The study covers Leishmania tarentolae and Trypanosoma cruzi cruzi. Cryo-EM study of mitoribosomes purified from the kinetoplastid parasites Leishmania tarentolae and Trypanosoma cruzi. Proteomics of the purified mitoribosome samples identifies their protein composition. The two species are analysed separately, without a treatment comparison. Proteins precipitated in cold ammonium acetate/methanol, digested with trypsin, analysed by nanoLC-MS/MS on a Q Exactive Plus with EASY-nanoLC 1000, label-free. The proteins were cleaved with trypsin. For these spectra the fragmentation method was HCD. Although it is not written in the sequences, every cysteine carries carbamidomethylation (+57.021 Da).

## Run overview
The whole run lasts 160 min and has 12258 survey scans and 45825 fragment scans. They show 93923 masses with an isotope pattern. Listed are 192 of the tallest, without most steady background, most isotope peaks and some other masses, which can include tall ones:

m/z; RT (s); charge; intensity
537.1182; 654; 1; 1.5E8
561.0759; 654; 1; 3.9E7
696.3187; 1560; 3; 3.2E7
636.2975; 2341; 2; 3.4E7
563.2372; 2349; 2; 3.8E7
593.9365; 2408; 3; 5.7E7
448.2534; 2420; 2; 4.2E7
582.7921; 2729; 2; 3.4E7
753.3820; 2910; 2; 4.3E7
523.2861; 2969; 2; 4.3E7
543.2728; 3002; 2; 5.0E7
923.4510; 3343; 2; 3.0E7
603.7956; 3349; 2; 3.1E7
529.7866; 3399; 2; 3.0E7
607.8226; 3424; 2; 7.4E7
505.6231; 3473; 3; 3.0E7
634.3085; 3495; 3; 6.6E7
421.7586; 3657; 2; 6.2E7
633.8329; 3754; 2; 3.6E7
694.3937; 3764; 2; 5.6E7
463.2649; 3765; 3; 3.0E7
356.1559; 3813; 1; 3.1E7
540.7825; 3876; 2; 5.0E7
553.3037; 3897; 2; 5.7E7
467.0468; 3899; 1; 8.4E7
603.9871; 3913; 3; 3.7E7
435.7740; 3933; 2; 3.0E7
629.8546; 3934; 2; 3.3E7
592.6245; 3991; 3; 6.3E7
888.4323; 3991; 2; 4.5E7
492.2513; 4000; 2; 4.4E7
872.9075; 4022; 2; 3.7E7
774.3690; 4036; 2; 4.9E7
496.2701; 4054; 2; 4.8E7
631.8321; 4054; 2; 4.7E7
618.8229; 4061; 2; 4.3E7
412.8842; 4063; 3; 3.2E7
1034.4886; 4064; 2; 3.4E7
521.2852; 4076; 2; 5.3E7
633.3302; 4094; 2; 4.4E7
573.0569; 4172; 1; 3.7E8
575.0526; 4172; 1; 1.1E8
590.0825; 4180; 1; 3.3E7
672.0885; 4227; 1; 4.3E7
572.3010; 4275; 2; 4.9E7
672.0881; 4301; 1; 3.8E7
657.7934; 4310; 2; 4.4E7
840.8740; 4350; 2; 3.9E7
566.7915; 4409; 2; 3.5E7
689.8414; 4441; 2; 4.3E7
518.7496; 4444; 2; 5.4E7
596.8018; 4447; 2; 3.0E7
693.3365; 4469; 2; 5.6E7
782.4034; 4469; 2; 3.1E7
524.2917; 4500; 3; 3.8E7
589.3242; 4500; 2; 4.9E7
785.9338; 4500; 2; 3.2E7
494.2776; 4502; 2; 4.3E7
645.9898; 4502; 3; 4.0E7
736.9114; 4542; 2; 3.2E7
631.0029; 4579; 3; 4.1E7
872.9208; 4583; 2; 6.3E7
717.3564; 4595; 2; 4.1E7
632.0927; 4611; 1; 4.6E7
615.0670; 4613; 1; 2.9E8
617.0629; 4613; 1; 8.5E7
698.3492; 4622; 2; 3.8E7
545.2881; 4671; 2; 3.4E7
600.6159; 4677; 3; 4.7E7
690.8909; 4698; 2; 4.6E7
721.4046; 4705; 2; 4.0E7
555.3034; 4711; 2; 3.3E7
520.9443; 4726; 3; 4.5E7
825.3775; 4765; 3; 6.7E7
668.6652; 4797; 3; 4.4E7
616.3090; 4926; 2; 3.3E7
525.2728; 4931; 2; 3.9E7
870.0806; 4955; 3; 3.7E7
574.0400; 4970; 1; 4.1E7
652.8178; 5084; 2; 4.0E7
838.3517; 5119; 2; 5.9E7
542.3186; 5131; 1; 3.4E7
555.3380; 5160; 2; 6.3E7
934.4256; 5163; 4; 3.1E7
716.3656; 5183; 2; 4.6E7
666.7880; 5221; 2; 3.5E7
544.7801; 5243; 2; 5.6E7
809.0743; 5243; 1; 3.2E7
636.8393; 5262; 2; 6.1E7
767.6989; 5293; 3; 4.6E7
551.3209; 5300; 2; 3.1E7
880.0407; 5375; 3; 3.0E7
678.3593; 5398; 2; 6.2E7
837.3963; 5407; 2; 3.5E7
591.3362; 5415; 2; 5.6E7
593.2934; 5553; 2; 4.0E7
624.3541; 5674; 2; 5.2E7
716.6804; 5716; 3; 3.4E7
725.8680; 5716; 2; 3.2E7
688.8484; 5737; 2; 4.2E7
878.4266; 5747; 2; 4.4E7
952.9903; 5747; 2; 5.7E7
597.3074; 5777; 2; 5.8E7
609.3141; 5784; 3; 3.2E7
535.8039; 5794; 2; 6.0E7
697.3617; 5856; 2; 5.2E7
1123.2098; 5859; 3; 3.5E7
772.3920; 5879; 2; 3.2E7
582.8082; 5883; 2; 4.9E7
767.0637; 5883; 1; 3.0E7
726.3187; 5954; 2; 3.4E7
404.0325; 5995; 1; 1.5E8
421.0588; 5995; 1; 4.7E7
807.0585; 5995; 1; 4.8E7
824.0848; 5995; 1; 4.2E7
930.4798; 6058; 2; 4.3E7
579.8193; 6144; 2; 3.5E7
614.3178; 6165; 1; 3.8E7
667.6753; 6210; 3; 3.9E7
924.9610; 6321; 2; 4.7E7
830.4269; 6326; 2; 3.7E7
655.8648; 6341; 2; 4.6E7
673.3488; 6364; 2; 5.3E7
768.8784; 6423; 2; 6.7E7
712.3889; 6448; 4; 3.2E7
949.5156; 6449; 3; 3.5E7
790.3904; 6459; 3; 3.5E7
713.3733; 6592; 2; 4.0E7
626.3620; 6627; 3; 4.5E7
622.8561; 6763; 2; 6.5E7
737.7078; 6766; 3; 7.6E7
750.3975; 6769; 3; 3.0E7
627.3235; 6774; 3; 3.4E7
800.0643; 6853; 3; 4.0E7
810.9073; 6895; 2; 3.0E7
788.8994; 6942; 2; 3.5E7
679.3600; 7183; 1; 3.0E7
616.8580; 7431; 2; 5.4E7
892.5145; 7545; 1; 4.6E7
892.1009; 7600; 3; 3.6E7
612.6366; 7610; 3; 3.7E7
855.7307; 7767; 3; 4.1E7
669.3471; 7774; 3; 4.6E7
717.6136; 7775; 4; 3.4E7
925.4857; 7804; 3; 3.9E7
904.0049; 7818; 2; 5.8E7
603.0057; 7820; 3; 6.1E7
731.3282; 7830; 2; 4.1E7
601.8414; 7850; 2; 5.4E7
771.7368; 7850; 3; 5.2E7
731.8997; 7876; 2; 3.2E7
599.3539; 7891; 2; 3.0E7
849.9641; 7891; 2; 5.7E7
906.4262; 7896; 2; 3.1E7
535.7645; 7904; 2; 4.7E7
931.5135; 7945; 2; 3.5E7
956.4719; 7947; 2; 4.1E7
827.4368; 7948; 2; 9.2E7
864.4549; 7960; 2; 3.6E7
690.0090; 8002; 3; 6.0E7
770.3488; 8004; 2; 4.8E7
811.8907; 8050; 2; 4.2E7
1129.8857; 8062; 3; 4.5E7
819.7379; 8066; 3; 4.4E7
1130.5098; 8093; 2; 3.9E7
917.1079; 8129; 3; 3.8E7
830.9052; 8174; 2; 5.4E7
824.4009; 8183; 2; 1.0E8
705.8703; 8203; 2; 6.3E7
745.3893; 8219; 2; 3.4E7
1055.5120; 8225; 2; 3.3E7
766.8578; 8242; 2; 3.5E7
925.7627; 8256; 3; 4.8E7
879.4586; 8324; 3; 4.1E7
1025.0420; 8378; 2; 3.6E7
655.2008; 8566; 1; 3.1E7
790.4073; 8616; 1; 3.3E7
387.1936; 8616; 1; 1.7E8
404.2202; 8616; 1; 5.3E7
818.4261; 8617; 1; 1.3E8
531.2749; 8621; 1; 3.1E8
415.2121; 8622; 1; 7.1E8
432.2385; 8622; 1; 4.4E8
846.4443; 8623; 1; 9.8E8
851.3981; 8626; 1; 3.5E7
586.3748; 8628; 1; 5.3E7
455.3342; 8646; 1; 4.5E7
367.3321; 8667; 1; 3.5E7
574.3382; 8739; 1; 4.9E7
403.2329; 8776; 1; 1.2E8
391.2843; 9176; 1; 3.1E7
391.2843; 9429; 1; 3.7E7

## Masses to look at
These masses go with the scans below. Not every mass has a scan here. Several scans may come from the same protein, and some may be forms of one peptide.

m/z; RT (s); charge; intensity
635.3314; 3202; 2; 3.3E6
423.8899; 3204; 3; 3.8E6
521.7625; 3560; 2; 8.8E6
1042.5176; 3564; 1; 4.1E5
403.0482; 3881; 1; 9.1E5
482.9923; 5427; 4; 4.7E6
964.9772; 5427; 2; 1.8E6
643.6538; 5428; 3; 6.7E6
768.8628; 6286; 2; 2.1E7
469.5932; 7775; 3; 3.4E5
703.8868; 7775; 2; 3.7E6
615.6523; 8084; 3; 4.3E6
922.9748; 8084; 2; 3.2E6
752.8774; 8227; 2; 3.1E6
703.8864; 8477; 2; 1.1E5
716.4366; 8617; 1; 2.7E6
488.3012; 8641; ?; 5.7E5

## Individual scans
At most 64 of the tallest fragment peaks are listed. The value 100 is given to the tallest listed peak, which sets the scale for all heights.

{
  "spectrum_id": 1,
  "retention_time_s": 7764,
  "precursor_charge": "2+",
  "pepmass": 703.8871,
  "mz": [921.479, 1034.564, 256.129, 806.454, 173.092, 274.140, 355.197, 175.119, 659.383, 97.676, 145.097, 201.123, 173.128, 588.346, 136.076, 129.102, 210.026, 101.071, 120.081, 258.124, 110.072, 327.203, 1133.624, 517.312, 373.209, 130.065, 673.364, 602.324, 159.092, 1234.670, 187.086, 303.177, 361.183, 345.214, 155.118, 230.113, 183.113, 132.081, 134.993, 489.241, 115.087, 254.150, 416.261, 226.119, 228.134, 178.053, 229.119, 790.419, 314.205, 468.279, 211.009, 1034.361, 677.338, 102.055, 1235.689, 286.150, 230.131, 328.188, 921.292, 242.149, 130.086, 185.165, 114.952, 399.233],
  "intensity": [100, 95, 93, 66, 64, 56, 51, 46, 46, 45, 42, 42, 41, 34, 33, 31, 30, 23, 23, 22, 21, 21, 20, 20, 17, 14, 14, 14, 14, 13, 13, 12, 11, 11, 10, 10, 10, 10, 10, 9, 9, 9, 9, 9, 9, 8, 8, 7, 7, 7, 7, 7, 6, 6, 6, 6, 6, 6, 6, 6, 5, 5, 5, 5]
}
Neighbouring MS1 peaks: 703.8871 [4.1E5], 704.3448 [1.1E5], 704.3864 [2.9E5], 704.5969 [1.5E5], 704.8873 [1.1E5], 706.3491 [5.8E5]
Putative peptide: TATVLDFAATLQR
P(correct): 0.99
From: Uncharacterized protein (LtaPh_2710600, A0A640KKI3)
Interpreted peaks: 101.071 immonium Q, 120.081 immonium F, 145.097 a2, 173.092 b2, 173.128 internal TV-CO, 175.119 y1, 183.113 internal TV-H2O, 201.123 internal TV, 229.119 internal LD, 242.149 internal LQ, 256.129 b3-H2O, 274.140 b3, 286.150 y2-NH3, 303.177 y2, 314.205 internal TVL, 328.188 internal VLD, 345.214 a4, 355.197 b4-H2O, 373.209 b4, 399.233 y3-NH3, 416.261 y3, 468.279 b5-H2O, 517.312 y4, 588.346 y5, 659.383 y6, 806.454 y7, 921.479 y8, 1034.564 y9, 1133.624 y10, 1234.670 y11

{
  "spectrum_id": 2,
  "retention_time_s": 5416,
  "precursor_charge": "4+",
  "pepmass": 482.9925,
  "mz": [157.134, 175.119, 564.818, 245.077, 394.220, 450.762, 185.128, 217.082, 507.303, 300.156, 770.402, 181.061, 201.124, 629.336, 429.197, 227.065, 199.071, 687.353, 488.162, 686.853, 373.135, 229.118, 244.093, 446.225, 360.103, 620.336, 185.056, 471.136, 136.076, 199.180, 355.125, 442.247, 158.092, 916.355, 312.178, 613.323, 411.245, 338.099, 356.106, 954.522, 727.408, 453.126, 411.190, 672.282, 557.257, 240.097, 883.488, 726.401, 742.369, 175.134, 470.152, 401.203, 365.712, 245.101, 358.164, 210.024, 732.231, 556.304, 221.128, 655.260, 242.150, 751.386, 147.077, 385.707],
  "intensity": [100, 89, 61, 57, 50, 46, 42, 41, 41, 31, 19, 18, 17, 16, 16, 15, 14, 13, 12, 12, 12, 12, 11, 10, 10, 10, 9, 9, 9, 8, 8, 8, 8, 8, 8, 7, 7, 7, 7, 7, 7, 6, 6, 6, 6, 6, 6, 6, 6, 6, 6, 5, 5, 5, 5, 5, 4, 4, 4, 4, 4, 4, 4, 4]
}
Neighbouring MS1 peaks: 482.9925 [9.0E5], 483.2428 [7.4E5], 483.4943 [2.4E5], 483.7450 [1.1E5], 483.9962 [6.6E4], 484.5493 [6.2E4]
Putative peptide: ALDEQDEDLLGYRVHR
P(correct): 0.99
From: Uncharacterized protein (LtaPh_2710600, A0A640KKI3)
Interpreted peaks: 136.076 immonium Y, 157.134 a2, 158.092 y1-NH3, 175.119 y1, 185.128 b2, 201.124 internal LD-CO, 217.082 internal DE-CO, 227.065 internal DE-H2O, 229.118 internal LD, 244.093 internal QD, 245.077 internal DE, 300.156 b3, 312.178 y2, 355.125 internal DEQ-H2O, 358.164 internal LDE, 360.103 internal DED, 365.712 y5(2+), 373.135 internal DEQ, 385.707 y6-NH3(2+), 394.220 y6(2+), 401.203 a4, 411.190 b4-H2O, 411.245 y3, 429.197 b4, 442.247 y7-NH3(2+), 450.762 y7(2+), 488.162 internal DEQD, 507.303 y8(2+), 556.304 y9-NH3(2+), 557.257 b5, 564.818 y9(2+), 620.336 y10-H2O(2+), 629.336 y10(2+), 655.260 b6-NH3, 672.282 b6, 686.853 y11(2+), 687.353 y11(2+) isotope, 742.369 y12-NH3(2+), 770.402 y6-NH3, 883.488 y7-NH3, 916.355 b8

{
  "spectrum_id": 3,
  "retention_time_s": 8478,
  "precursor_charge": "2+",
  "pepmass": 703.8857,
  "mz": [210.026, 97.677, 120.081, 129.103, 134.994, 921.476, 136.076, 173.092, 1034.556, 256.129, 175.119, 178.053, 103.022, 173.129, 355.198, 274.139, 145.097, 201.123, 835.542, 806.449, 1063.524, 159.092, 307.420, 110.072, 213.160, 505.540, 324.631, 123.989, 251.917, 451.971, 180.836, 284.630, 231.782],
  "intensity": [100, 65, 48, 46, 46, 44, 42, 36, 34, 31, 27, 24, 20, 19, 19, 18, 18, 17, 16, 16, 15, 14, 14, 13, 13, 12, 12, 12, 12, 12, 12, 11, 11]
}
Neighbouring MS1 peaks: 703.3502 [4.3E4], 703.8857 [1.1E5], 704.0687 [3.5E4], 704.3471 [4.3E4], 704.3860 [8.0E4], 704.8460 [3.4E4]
The same precursor as scan 1, but 12 min later. The peaks in common include that scan's b2, b3, y1, y7, y8 and y9.
Putative peptide: TATVLDFAATLQR
P(correct): 0.99
From: Uncharacterized protein (LtaPh_2710600, A0A640KKI3)
Interpreted peaks: 120.081 immonium F, 145.097 a2, 173.092 b2, 175.119 y1, 256.129 b3-H2O, 274.139 b3, 355.198 b4-H2O, 806.449 y7, 921.476 y8, 1034.556 y9

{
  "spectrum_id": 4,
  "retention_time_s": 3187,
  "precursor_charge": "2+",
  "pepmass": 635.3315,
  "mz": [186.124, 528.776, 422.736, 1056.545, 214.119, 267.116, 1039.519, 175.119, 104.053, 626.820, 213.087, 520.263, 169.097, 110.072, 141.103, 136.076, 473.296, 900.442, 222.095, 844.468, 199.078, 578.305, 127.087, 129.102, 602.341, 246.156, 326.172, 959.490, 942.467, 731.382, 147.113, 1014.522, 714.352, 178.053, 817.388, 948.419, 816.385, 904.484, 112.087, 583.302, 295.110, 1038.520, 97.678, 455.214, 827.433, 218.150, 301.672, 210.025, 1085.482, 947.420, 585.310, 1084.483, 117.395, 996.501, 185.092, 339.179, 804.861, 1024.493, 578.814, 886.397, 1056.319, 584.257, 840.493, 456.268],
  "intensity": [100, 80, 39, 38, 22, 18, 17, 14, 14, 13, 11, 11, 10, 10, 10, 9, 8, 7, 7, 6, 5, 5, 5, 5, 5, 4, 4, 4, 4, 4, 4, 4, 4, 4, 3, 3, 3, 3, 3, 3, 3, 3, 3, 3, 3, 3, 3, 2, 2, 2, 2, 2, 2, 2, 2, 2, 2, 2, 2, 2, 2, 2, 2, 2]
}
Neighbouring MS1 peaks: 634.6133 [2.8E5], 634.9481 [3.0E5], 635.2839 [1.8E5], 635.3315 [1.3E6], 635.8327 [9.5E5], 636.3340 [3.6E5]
Putative peptide: NVPDIEEARAR
P(correct): 0.99
From: Uncharacterized protein (LtaPh_2710600, A0A640KKI3)
Interpreted peaks: 112.087 immonium R-NH3, 175.119 y1, 185.092 internal PD-CO, 186.124 a2, 213.087 internal PD, 214.119 b2, 246.156 y2, 301.672 y5(2+), 326.172 internal PDI, 422.736 y7(2+), 455.214 internal PDIE, 456.268 y4-NH3, 473.296 y4, 520.263 y9-NH3(2+), 528.776 y9(2+), 578.305 y10(2+), 584.257 internal PDIEE, 585.310 y5-NH3, 602.341 y5, 626.820 precursor-NH3(2+), 714.352 y6-NH3, 731.382 y6, 827.433 y7-NH3, 844.468 y7, 942.467 y8-NH3, 959.490 y8, 1039.519 y9-NH3, 1056.545 y9

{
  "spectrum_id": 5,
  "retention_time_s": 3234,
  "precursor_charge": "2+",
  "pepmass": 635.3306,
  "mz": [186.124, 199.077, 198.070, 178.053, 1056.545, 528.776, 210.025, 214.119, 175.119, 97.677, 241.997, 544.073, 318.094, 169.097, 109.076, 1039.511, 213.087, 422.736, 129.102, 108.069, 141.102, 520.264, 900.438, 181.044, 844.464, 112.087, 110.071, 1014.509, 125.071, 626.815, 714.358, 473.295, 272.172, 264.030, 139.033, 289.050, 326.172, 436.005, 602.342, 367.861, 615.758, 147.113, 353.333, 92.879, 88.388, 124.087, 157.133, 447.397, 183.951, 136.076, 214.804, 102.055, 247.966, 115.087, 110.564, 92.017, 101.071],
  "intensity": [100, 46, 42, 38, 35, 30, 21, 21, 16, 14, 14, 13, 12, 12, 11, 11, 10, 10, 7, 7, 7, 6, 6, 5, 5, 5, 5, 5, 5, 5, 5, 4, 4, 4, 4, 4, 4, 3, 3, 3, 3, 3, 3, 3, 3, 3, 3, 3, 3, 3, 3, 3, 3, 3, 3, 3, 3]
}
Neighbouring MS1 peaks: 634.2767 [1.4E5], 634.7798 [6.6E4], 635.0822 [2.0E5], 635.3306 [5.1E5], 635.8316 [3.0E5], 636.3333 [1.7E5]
Same precursor as scan 4. The peaks in common include that scan's b2, y1, y4, y5, y7, y7(2+), y9 and y9(2+).
Putative peptide: NVPDIEEARAR
P(correct): 0.99
From: Uncharacterized protein (LtaPh_2710600, A0A640KKI3)
Interpreted peaks: 102.055 immonium E, 112.087 immonium R-NH3, 175.119 y1, 186.124 a2, 213.087 internal PD, 214.119 b2, 326.172 internal PDI, 422.736 y7(2+), 473.295 y4, 520.264 y9-NH3(2+), 528.776 y9(2+), 602.342 y5, 626.815 precursor-NH3(2+), 714.358 y6-NH3, 844.464 y7, 1039.511 y9-NH3, 1056.545 y9

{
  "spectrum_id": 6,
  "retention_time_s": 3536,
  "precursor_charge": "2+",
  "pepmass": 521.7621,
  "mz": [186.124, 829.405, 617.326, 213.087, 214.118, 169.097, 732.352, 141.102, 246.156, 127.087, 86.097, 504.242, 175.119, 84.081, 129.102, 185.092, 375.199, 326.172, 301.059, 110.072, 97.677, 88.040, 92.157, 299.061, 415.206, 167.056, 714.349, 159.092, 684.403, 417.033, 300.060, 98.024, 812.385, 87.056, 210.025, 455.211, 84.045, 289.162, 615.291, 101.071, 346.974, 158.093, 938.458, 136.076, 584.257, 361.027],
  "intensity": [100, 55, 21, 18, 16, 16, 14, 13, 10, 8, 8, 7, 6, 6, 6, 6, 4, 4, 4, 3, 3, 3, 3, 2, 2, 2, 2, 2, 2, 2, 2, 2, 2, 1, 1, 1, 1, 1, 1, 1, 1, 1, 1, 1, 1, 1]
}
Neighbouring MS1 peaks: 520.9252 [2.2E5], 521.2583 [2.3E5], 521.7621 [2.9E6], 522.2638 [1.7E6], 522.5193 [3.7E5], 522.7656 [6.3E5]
Compared with scan 5, the neutral mass is about 227.14 Da lighter. Recurring here: scan 5's b2 and y1. Shifted by that mass, divided by the ion's charge: that scan's y4 to 246.156 (y2 here), y5 to 375.199 (y3 here), y7 to 617.326 (y5 here), y9 to 829.405 (y7 here), y9(2+) to 415.206 (y7(2+) here).
Putative peptide: NVPDIEEAR
P(correct): 0.99
From: Uncharacterized protein (LtaPh_2710600, A0A640KKI3)
Interpreted peaks: 84.045 immonium E-H2O, 86.097 immonium L/I, 87.056 a1, 88.040 immonium D, 158.093 y1-NH3, 175.119 y1, 185.092 internal PD-CO, 186.124 a2, 213.087 internal PD, 214.118 b2, 246.156 y2, 326.172 internal PDI, 375.199 y3, 415.206 y7(2+), 455.211 internal PDIE, 504.242 y4, 584.257 internal PDIEE, 617.326 y5, 714.349 y6-H2O, 732.352 y6, 812.385 y7-NH3, 829.405 y7

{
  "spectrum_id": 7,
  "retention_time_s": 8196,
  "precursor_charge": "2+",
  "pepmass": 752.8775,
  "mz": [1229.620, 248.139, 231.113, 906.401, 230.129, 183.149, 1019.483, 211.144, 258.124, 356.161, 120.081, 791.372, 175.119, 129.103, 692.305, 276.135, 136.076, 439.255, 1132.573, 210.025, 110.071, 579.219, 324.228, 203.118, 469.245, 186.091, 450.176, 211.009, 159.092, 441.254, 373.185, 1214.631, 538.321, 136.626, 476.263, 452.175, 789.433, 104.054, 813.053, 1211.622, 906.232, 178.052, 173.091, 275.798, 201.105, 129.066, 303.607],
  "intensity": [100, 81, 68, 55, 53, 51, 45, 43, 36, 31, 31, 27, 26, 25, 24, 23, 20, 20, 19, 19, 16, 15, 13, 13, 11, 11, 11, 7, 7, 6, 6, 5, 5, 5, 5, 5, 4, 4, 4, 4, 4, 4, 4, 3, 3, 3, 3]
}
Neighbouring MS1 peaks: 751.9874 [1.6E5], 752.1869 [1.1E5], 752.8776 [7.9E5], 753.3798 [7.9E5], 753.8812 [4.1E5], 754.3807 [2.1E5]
Putative peptide: QFPLLDVLECDR
P(correct): 0.99
From: Uncharacterized protein (LtaPh_2710600, A0A640KKI3)
Interpreted peaks: 120.081 immonium F, 175.119 y1, 183.149 internal PL-CO, 211.144 internal PL, 248.139 a2, 258.124 b2-H2O, 276.135 b2, 324.228 internal PLL, 356.161 b3-NH3, 373.185 b3, 439.255 internal PLLD, 450.176 y3, 469.245 b4-NH3, 538.321 internal PLLDV, 579.219 y4, 692.305 y5, 791.372 y6, 906.401 y7, 1019.483 y8, 1132.573 y9, 1229.620 y10

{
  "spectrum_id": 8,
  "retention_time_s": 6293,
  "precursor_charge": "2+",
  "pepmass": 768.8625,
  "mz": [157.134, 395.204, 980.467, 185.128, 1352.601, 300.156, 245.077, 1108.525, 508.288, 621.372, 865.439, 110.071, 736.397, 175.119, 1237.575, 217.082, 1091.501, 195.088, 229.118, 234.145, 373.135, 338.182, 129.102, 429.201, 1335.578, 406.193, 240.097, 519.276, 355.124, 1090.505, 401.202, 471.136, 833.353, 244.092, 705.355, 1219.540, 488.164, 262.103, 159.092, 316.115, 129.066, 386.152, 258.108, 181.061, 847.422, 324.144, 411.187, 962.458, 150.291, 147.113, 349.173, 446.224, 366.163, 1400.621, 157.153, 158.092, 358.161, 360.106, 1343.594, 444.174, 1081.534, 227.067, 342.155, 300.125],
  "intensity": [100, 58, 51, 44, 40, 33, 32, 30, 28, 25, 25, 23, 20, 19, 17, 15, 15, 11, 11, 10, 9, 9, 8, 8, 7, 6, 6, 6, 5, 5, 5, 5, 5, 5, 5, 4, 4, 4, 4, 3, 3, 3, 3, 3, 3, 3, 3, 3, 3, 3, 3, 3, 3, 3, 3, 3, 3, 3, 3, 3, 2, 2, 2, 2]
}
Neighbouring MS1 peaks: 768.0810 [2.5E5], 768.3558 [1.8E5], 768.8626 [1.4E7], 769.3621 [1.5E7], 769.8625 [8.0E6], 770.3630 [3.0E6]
Compared with scan 2, the neutral mass is about 392.23 Da lighter. Shared peaks include that scan's b2, b3, b4 and y1.
Putative peptide: ALDEQDEDLLGYR
P(correct): 0.99
From: Uncharacterized protein (LtaPh_2710600, A0A640KKI3)
Interpreted peaks: 157.134 a2, 158.092 y1-NH3, 175.119 y1, 185.128 b2, 217.082 internal DE-CO, 227.067 internal DE-H2O, 229.118 internal LD, 240.097 internal EQ-H2O, 244.092 internal QD, 245.077 internal DE, 258.108 internal EQ, 300.156 b3, 338.182 y2, 355.124 internal DEQ-H2O, 358.161 internal LDE, 360.106 internal DED, 373.135 internal DEQ, 395.204 y3, 401.202 a4, 411.187 b4-H2O, 429.201 b4, 488.164 internal DEQD, 508.288 y4, 621.372 y5, 736.397 y6, 865.439 y7, 962.458 y8-H2O, 980.467 y8, 1091.501 y9-NH3, 1108.525 y9, 1237.575 y10, 1335.578 y11-NH3, 1352.601 y11
Likely also present: HGFDGGYVWLGDSK (2+, m/z 769.36): 147.113 y1, 195.088 b2, 234.145 y2, 342.155 b3, 349.173 y3, 406.193 y4, 519.276 y5, 705.355 y6, 833.353 b8, 1081.534 y10

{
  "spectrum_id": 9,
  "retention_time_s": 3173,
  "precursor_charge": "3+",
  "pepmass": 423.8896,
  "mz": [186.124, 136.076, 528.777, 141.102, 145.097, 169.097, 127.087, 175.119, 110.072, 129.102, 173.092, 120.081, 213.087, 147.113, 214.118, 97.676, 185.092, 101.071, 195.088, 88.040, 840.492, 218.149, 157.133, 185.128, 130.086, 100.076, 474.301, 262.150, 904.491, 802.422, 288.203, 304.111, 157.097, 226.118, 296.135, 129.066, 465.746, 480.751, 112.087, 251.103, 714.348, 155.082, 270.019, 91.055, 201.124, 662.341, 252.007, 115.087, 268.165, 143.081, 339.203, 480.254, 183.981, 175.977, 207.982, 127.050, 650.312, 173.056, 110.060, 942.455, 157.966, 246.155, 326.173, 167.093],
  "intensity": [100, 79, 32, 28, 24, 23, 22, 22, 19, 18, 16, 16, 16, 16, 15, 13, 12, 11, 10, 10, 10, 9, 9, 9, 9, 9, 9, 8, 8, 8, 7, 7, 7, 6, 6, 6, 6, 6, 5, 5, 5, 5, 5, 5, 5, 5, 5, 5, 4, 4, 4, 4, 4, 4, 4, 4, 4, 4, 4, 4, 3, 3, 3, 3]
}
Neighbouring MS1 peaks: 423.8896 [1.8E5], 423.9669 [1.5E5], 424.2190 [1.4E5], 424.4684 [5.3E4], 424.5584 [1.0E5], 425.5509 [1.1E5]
Same neutral mass as scan 5, at another charge. Shared peaks include scan 5's b2, y1 and y9(2+).
Putative peptide: NVPDIEEARAR
P(correct): 0.90
From: Uncharacterized protein (LtaPh_2710600, A0A640KKI3)
Interpreted peaks: 88.040 immonium D, 112.087 immonium R-NH3, 175.119 y1, 186.124 a2, 214.118 b2, 246.155 y2, 326.173 internal PDI, 480.254 y8(2+), 528.777 y9(2+), 650.312 b6-H2O, 714.348 y6-NH3, 942.455 y8-NH3

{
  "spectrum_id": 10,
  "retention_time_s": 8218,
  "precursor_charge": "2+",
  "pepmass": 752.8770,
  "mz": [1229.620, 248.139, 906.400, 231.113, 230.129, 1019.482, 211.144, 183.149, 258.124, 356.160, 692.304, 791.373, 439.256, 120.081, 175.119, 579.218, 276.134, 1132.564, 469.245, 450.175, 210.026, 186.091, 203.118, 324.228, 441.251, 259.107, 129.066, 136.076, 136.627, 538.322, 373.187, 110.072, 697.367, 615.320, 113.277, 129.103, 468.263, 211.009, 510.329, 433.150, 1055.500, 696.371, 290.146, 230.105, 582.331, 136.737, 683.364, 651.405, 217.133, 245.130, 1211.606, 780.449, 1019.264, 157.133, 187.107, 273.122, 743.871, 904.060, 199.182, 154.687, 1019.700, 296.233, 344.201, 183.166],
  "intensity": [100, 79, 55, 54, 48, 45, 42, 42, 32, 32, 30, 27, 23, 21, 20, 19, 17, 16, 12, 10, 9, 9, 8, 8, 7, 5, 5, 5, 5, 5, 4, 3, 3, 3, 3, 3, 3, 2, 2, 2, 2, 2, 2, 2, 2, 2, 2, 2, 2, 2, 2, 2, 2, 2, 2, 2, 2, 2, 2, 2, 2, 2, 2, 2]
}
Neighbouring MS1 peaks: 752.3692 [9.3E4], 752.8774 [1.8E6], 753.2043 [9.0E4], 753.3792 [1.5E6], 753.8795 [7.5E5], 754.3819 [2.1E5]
Same precursor as scan 7 and at about the same time. Recurring here: that scan's y3, y4, y5, y6, y7, y8, y9 and y10.
Putative peptide: QFPLLDVLECDR
P(correct): 0.99
From: Uncharacterized protein (LtaPh_2710600, A0A640KKI3)
Interpreted peaks: 120.081 immonium F, 175.119 y1, 183.149 internal PL-CO, 211.144 internal PL, 217.133 internal FP-CO, 245.130 internal FP, 248.139 a2, 258.124 b2-H2O, 259.107 b2-NH3, 273.122 y2-NH3, 276.134 b2, 290.146 y2, 324.228 internal PLL, 356.160 b3-NH3, 373.187 b3, 433.150 y3-NH3, 439.256 internal PLLD, 450.175 y3, 468.263 b4-H2O, 469.245 b4-NH3, 538.322 internal PLLDV, 579.218 y4, 582.331 b5-NH3, 615.320 y10(2+), 651.405 internal PLLDVL, 692.304 y5, 696.371 b6-H2O, 743.871 precursor-H2O(2+), 791.373 y6, 906.400 y7, 1019.482 y8, 1132.564 y9, 1211.606 y10-H2O, 1229.620 y10

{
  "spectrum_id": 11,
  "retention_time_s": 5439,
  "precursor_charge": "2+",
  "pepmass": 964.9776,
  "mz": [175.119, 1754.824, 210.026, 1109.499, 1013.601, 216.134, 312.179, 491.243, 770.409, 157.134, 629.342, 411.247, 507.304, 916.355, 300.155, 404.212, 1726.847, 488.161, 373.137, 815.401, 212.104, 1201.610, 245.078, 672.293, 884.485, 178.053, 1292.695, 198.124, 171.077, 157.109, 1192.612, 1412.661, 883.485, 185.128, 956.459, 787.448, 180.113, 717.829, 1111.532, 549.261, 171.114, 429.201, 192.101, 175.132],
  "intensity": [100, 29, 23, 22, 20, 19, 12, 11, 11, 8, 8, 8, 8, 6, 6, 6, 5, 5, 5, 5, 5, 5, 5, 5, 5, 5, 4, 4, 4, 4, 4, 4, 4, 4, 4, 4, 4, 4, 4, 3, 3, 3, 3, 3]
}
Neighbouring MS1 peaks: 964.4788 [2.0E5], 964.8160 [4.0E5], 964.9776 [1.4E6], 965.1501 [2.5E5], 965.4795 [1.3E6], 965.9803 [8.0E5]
Same neutral mass as scan 2, at another charge and at about the same time. The peaks in common include that scan's b4, b6, b8, y1, y2, y3, y8(2+) and y10(2+).
Putative peptide: ALDEQDEDLLGYRVHR
P(correct): 0.99
From: Uncharacterized protein (LtaPh_2710600, A0A640KKI3)
Interpreted peaks: 157.109 y1-H2O, 157.134 a2, 171.114 internal LG, 175.119 y1, 185.128 b2, 245.078 internal DE, 300.155 b3, 312.179 y2, 373.137 internal DEQ, 411.247 y3, 429.201 b4, 488.161 internal DEQD, 507.304 y8(2+), 629.342 y10(2+), 672.293 b6, 770.409 y6-NH3, 815.401 y13(2+), 883.485 y7-NH3, 916.355 b8, 956.459 precursor-NH3(2+), 1013.601 y8, 1726.847 a15, 1754.824 b15

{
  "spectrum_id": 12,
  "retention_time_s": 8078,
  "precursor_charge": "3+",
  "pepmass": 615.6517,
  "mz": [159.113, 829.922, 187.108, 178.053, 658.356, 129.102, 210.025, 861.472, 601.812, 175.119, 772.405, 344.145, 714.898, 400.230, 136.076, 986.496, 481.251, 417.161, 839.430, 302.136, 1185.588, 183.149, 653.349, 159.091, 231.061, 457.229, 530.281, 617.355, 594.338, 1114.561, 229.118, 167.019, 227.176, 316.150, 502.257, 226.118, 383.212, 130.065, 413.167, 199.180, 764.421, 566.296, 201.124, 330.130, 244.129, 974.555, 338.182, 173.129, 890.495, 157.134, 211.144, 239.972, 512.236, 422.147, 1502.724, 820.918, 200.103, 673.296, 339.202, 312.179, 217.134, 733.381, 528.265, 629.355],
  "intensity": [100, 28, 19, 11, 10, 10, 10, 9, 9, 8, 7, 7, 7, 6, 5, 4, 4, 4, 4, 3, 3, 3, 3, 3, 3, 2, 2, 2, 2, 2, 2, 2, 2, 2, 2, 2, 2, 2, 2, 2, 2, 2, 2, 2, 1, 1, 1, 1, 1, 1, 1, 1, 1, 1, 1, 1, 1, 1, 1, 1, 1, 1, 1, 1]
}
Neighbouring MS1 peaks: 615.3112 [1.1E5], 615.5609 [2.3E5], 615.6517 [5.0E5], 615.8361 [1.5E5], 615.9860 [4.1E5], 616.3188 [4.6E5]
Putative peptide: SVDDLLAQFWNRPQR
P(correct): 0.99
From: Uncharacterized protein (LtaPh_2710600, A0A640KKI3)
Interpreted peaks: 159.091 immonium W, 159.113 a2, 175.119 y1, 187.108 b2, 199.180 internal LL-CO, 200.103 internal AQ, 201.124 internal DL-CO, 226.118 internal PQ, 227.176 internal LL, 229.118 internal DL, 231.061 internal DD, 302.136 b3, 330.130 internal VDD, 344.145 internal DDL, 400.230 y3, 417.161 b4, 457.229 internal WNR, 512.236 b5-H2O, 566.296 y8(2+), 601.812 y9(2+), 653.349 y5-NH3, 658.356 y10(2+), 714.898 y11(2+), 772.405 y12(2+), 820.918 y13-H2O(2+), 829.922 y13(2+), 839.430 y6-NH3, 986.496 y7-NH3, 1114.561 y8-NH3, 1185.588 y9-NH3

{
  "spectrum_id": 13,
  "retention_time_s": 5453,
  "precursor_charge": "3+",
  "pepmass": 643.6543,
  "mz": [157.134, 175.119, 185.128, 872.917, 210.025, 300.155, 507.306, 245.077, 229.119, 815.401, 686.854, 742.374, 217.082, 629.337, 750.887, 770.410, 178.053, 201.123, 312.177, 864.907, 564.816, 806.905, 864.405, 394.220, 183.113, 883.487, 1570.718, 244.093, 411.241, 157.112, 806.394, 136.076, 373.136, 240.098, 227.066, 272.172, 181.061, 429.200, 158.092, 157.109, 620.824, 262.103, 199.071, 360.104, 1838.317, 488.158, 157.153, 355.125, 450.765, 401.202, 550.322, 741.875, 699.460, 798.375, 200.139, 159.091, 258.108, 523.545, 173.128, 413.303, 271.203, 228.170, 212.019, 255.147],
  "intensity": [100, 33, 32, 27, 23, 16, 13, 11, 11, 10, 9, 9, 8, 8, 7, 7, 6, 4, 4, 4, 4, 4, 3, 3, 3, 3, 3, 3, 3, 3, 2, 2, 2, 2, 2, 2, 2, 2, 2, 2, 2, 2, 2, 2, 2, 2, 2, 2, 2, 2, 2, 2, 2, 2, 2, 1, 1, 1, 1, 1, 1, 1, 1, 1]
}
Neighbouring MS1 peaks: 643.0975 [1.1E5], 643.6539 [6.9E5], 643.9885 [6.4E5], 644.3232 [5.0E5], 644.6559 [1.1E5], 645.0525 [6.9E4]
The same neutral mass as scan 2, at another charge. Shared peaks include scan 2's y2, y3, y6(2+), y7(2+), y8(2+), y9(2+), y10(2+) and y11(2+).
Putative peptide: ALDEQDEDLLGYRVHR
P(correct): 0.99
From: Uncharacterized protein (LtaPh_2710600, A0A640KKI3)
Interpreted peaks: 136.076 immonium Y, 157.109 y1-H2O, 157.134 a2, 158.092 y1-NH3, 175.119 y1, 185.128 b2, 201.123 internal LD-CO, 217.082 internal DE-CO, 227.066 internal DE-H2O, 229.119 internal LD, 240.098 internal EQ-H2O, 244.093 internal QD, 245.077 internal DE, 258.108 internal EQ, 300.155 b3, 312.177 y2, 355.125 internal DEQ-H2O, 360.104 internal DED, 373.136 internal DEQ, 394.220 y6(2+), 401.202 a4, 411.241 y3, 429.200 b4, 450.765 y7(2+), 507.306 y8(2+), 550.322 y4-NH3, 564.816 y9(2+), 620.824 y10-NH3(2+), 629.337 y10(2+), 686.854 y11(2+), 741.875 y12-H2O(2+), 742.374 y12-NH3(2+), 750.887 y12(2+), 770.410 y6-NH3, 806.394 y13-H2O(2+), 806.905 y13-NH3(2+), 815.401 y13(2+), 864.405 y14-NH3(2+), 864.907 y14-NH3(2+) isotope, 872.917 y14(2+), 883.487 y7-NH3

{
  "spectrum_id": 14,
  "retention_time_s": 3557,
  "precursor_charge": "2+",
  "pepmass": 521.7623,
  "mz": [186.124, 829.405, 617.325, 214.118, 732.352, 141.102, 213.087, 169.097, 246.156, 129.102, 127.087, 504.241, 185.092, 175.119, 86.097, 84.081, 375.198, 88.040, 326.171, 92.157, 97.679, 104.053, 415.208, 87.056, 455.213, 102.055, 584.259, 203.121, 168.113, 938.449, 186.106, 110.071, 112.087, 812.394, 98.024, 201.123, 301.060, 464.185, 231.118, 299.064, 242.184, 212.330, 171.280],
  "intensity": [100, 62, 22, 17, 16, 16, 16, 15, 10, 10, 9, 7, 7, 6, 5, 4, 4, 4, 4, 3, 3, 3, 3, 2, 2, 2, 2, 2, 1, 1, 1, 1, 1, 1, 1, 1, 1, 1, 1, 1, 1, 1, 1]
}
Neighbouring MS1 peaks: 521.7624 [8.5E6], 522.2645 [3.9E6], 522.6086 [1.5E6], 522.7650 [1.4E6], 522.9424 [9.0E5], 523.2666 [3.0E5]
The same precursor as scan 6 and at about the same time. Shared peaks include that scan's y1, y2, y3, y4, y5, y6, y7 and y7(2+).
Putative peptide: NVPDIEEAR
P(correct): 0.99
From: Uncharacterized protein (LtaPh_2710600, A0A640KKI3)
Interpreted peaks: 86.097 immonium L/I, 87.056 a1, 88.040 immonium D, 102.055 immonium E, 112.087 immonium R-NH3, 175.119 y1, 185.092 internal PD-CO, 186.124 a2, 213.087 internal PD, 214.118 b2, 246.156 y2, 326.171 internal PDI, 375.198 y3, 415.208 y7(2+), 455.213 internal PDIE, 504.241 y4, 584.259 internal PDIEE, 617.325 y5, 732.352 y6, 829.405 y7

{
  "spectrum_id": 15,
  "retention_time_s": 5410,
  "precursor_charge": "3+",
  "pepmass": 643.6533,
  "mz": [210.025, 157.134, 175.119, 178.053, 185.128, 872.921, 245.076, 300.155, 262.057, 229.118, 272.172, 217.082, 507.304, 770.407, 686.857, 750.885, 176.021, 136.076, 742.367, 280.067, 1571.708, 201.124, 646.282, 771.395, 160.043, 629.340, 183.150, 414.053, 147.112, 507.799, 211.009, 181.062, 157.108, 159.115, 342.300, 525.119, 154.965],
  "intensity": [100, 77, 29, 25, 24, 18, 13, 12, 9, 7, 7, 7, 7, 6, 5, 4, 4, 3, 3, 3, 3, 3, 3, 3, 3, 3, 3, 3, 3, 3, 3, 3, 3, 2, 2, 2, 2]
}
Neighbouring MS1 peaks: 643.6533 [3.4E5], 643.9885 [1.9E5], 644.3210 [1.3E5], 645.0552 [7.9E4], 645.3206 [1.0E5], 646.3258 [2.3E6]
The same neutral mass as scan 11, in a different charge state and at about the same time. The peaks in common include scan 11's b2, b3, y1, y8(2+) and y10(2+).
Putative peptide: ALDEQDEDLLGYRVHR
P(correct): 0.90
From: Uncharacterized protein (LtaPh_2710600, A0A640KKI3)
Interpreted peaks: 136.076 immonium Y, 157.108 y1-H2O, 157.134 a2, 175.119 y1, 185.128 b2, 201.124 internal LD-CO, 217.082 internal DE-CO, 229.118 internal LD, 245.076 internal DE, 300.155 b3, 507.304 y8(2+), 629.340 y10(2+), 686.857 y11(2+), 742.367 y12-NH3(2+), 750.885 y12(2+), 770.407 y6-NH3, 872.921 y14(2+)

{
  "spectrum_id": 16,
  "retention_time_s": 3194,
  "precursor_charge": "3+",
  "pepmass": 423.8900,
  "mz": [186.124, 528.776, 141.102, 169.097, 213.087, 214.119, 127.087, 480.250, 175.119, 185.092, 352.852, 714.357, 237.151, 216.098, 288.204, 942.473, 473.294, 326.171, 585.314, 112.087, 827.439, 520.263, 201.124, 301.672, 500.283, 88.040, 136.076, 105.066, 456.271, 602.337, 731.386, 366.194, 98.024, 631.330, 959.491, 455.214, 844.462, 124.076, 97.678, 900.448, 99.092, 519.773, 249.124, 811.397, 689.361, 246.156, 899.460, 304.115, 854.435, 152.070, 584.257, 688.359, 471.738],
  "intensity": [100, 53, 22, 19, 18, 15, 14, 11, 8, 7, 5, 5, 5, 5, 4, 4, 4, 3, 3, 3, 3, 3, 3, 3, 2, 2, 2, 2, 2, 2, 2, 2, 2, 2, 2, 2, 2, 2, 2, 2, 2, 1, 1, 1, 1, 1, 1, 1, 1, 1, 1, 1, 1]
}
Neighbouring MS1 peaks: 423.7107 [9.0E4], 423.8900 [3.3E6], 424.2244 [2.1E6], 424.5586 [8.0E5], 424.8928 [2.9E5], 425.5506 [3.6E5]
Same neutral mass as scan 4, at another charge and at about the same time. Shared peaks include scan 4's y2, y4, y5, y5(2+), y6, y7, y8 and y9(2+).
Putative peptide: NVPDIEEARAR
P(correct): 0.99
From: Uncharacterized protein (LtaPh_2710600, A0A640KKI3)
Interpreted peaks: 88.040 immonium D, 112.087 immonium R-NH3, 175.119 y1, 185.092 internal PD-CO, 186.124 a2, 213.087 internal PD, 214.119 b2, 237.151 y4(2+), 246.156 y2, 301.672 y5(2+), 326.171 internal PDI, 352.852 y9(3+), 366.194 y6(2+), 455.214 internal PDIE, 456.271 y4-NH3, 471.738 y8-NH3(2+), 473.294 y4, 480.250 y8(2+), 519.773 y9-H2O(2+), 520.263 y9-NH3(2+), 528.776 y9(2+), 584.257 internal PDIEE, 585.314 y5-NH3, 602.337 y5, 714.357 y6-NH3, 731.386 y6, 827.439 y7-NH3, 844.462 y7, 942.473 y8-NH3, 959.491 y8

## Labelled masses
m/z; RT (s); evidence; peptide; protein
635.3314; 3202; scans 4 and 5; NVPDIEEARAR; Uncharacterized protein (A0A640KKI3)
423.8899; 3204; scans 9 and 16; NVPDIEEARAR; Uncharacterized protein (A0A640KKI3)
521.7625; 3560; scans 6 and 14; NVPDIEEAR; Uncharacterized protein (A0A640KKI3)
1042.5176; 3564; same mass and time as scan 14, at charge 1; NVPDIEEAR; Uncharacterized protein (A0A640KKI3)
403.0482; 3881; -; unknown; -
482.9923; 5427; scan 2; ALDEQDEDLLGYRVHR; Uncharacterized protein (A0A640KKI3)
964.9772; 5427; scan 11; ALDEQDEDLLGYRVHR; Uncharacterized protein (A0A640KKI3)
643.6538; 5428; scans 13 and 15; ALDEQDEDLLGYRVHR; Uncharacterized protein (A0A640KKI3)
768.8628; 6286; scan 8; ALDEQDEDLLGYR; Uncharacterized protein (A0A640KKI3)
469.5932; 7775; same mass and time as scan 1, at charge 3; TATVLDFAATLQR; Uncharacterized protein (A0A640KKI3)
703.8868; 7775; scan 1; TATVLDFAATLQR; Uncharacterized protein (A0A640KKI3)
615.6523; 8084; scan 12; SVDDLLAQFWNRPQR; Uncharacterized protein (A0A640KKI3)
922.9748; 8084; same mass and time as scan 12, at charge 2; SVDDLLAQFWNRPQR; Uncharacterized protein (A0A640KKI3)
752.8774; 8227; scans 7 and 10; QFPLLDVLECDR; Uncharacterized protein (A0A640KKI3)
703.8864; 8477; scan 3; TATVLDFAATLQR; Uncharacterized protein (A0A640KKI3)
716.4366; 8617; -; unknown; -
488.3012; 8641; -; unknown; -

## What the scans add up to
- Scans 1, 2, 3, 4, 5, 6, 7, 8, 9, 10, 11, 12, 13, 14, 15 and 16: 7 peptides of Uncharacterized protein (LtaPh_2710600, A0A640KKI3). These scans cover residues 176-186, 251-293 and 297-309 of its 996 residues.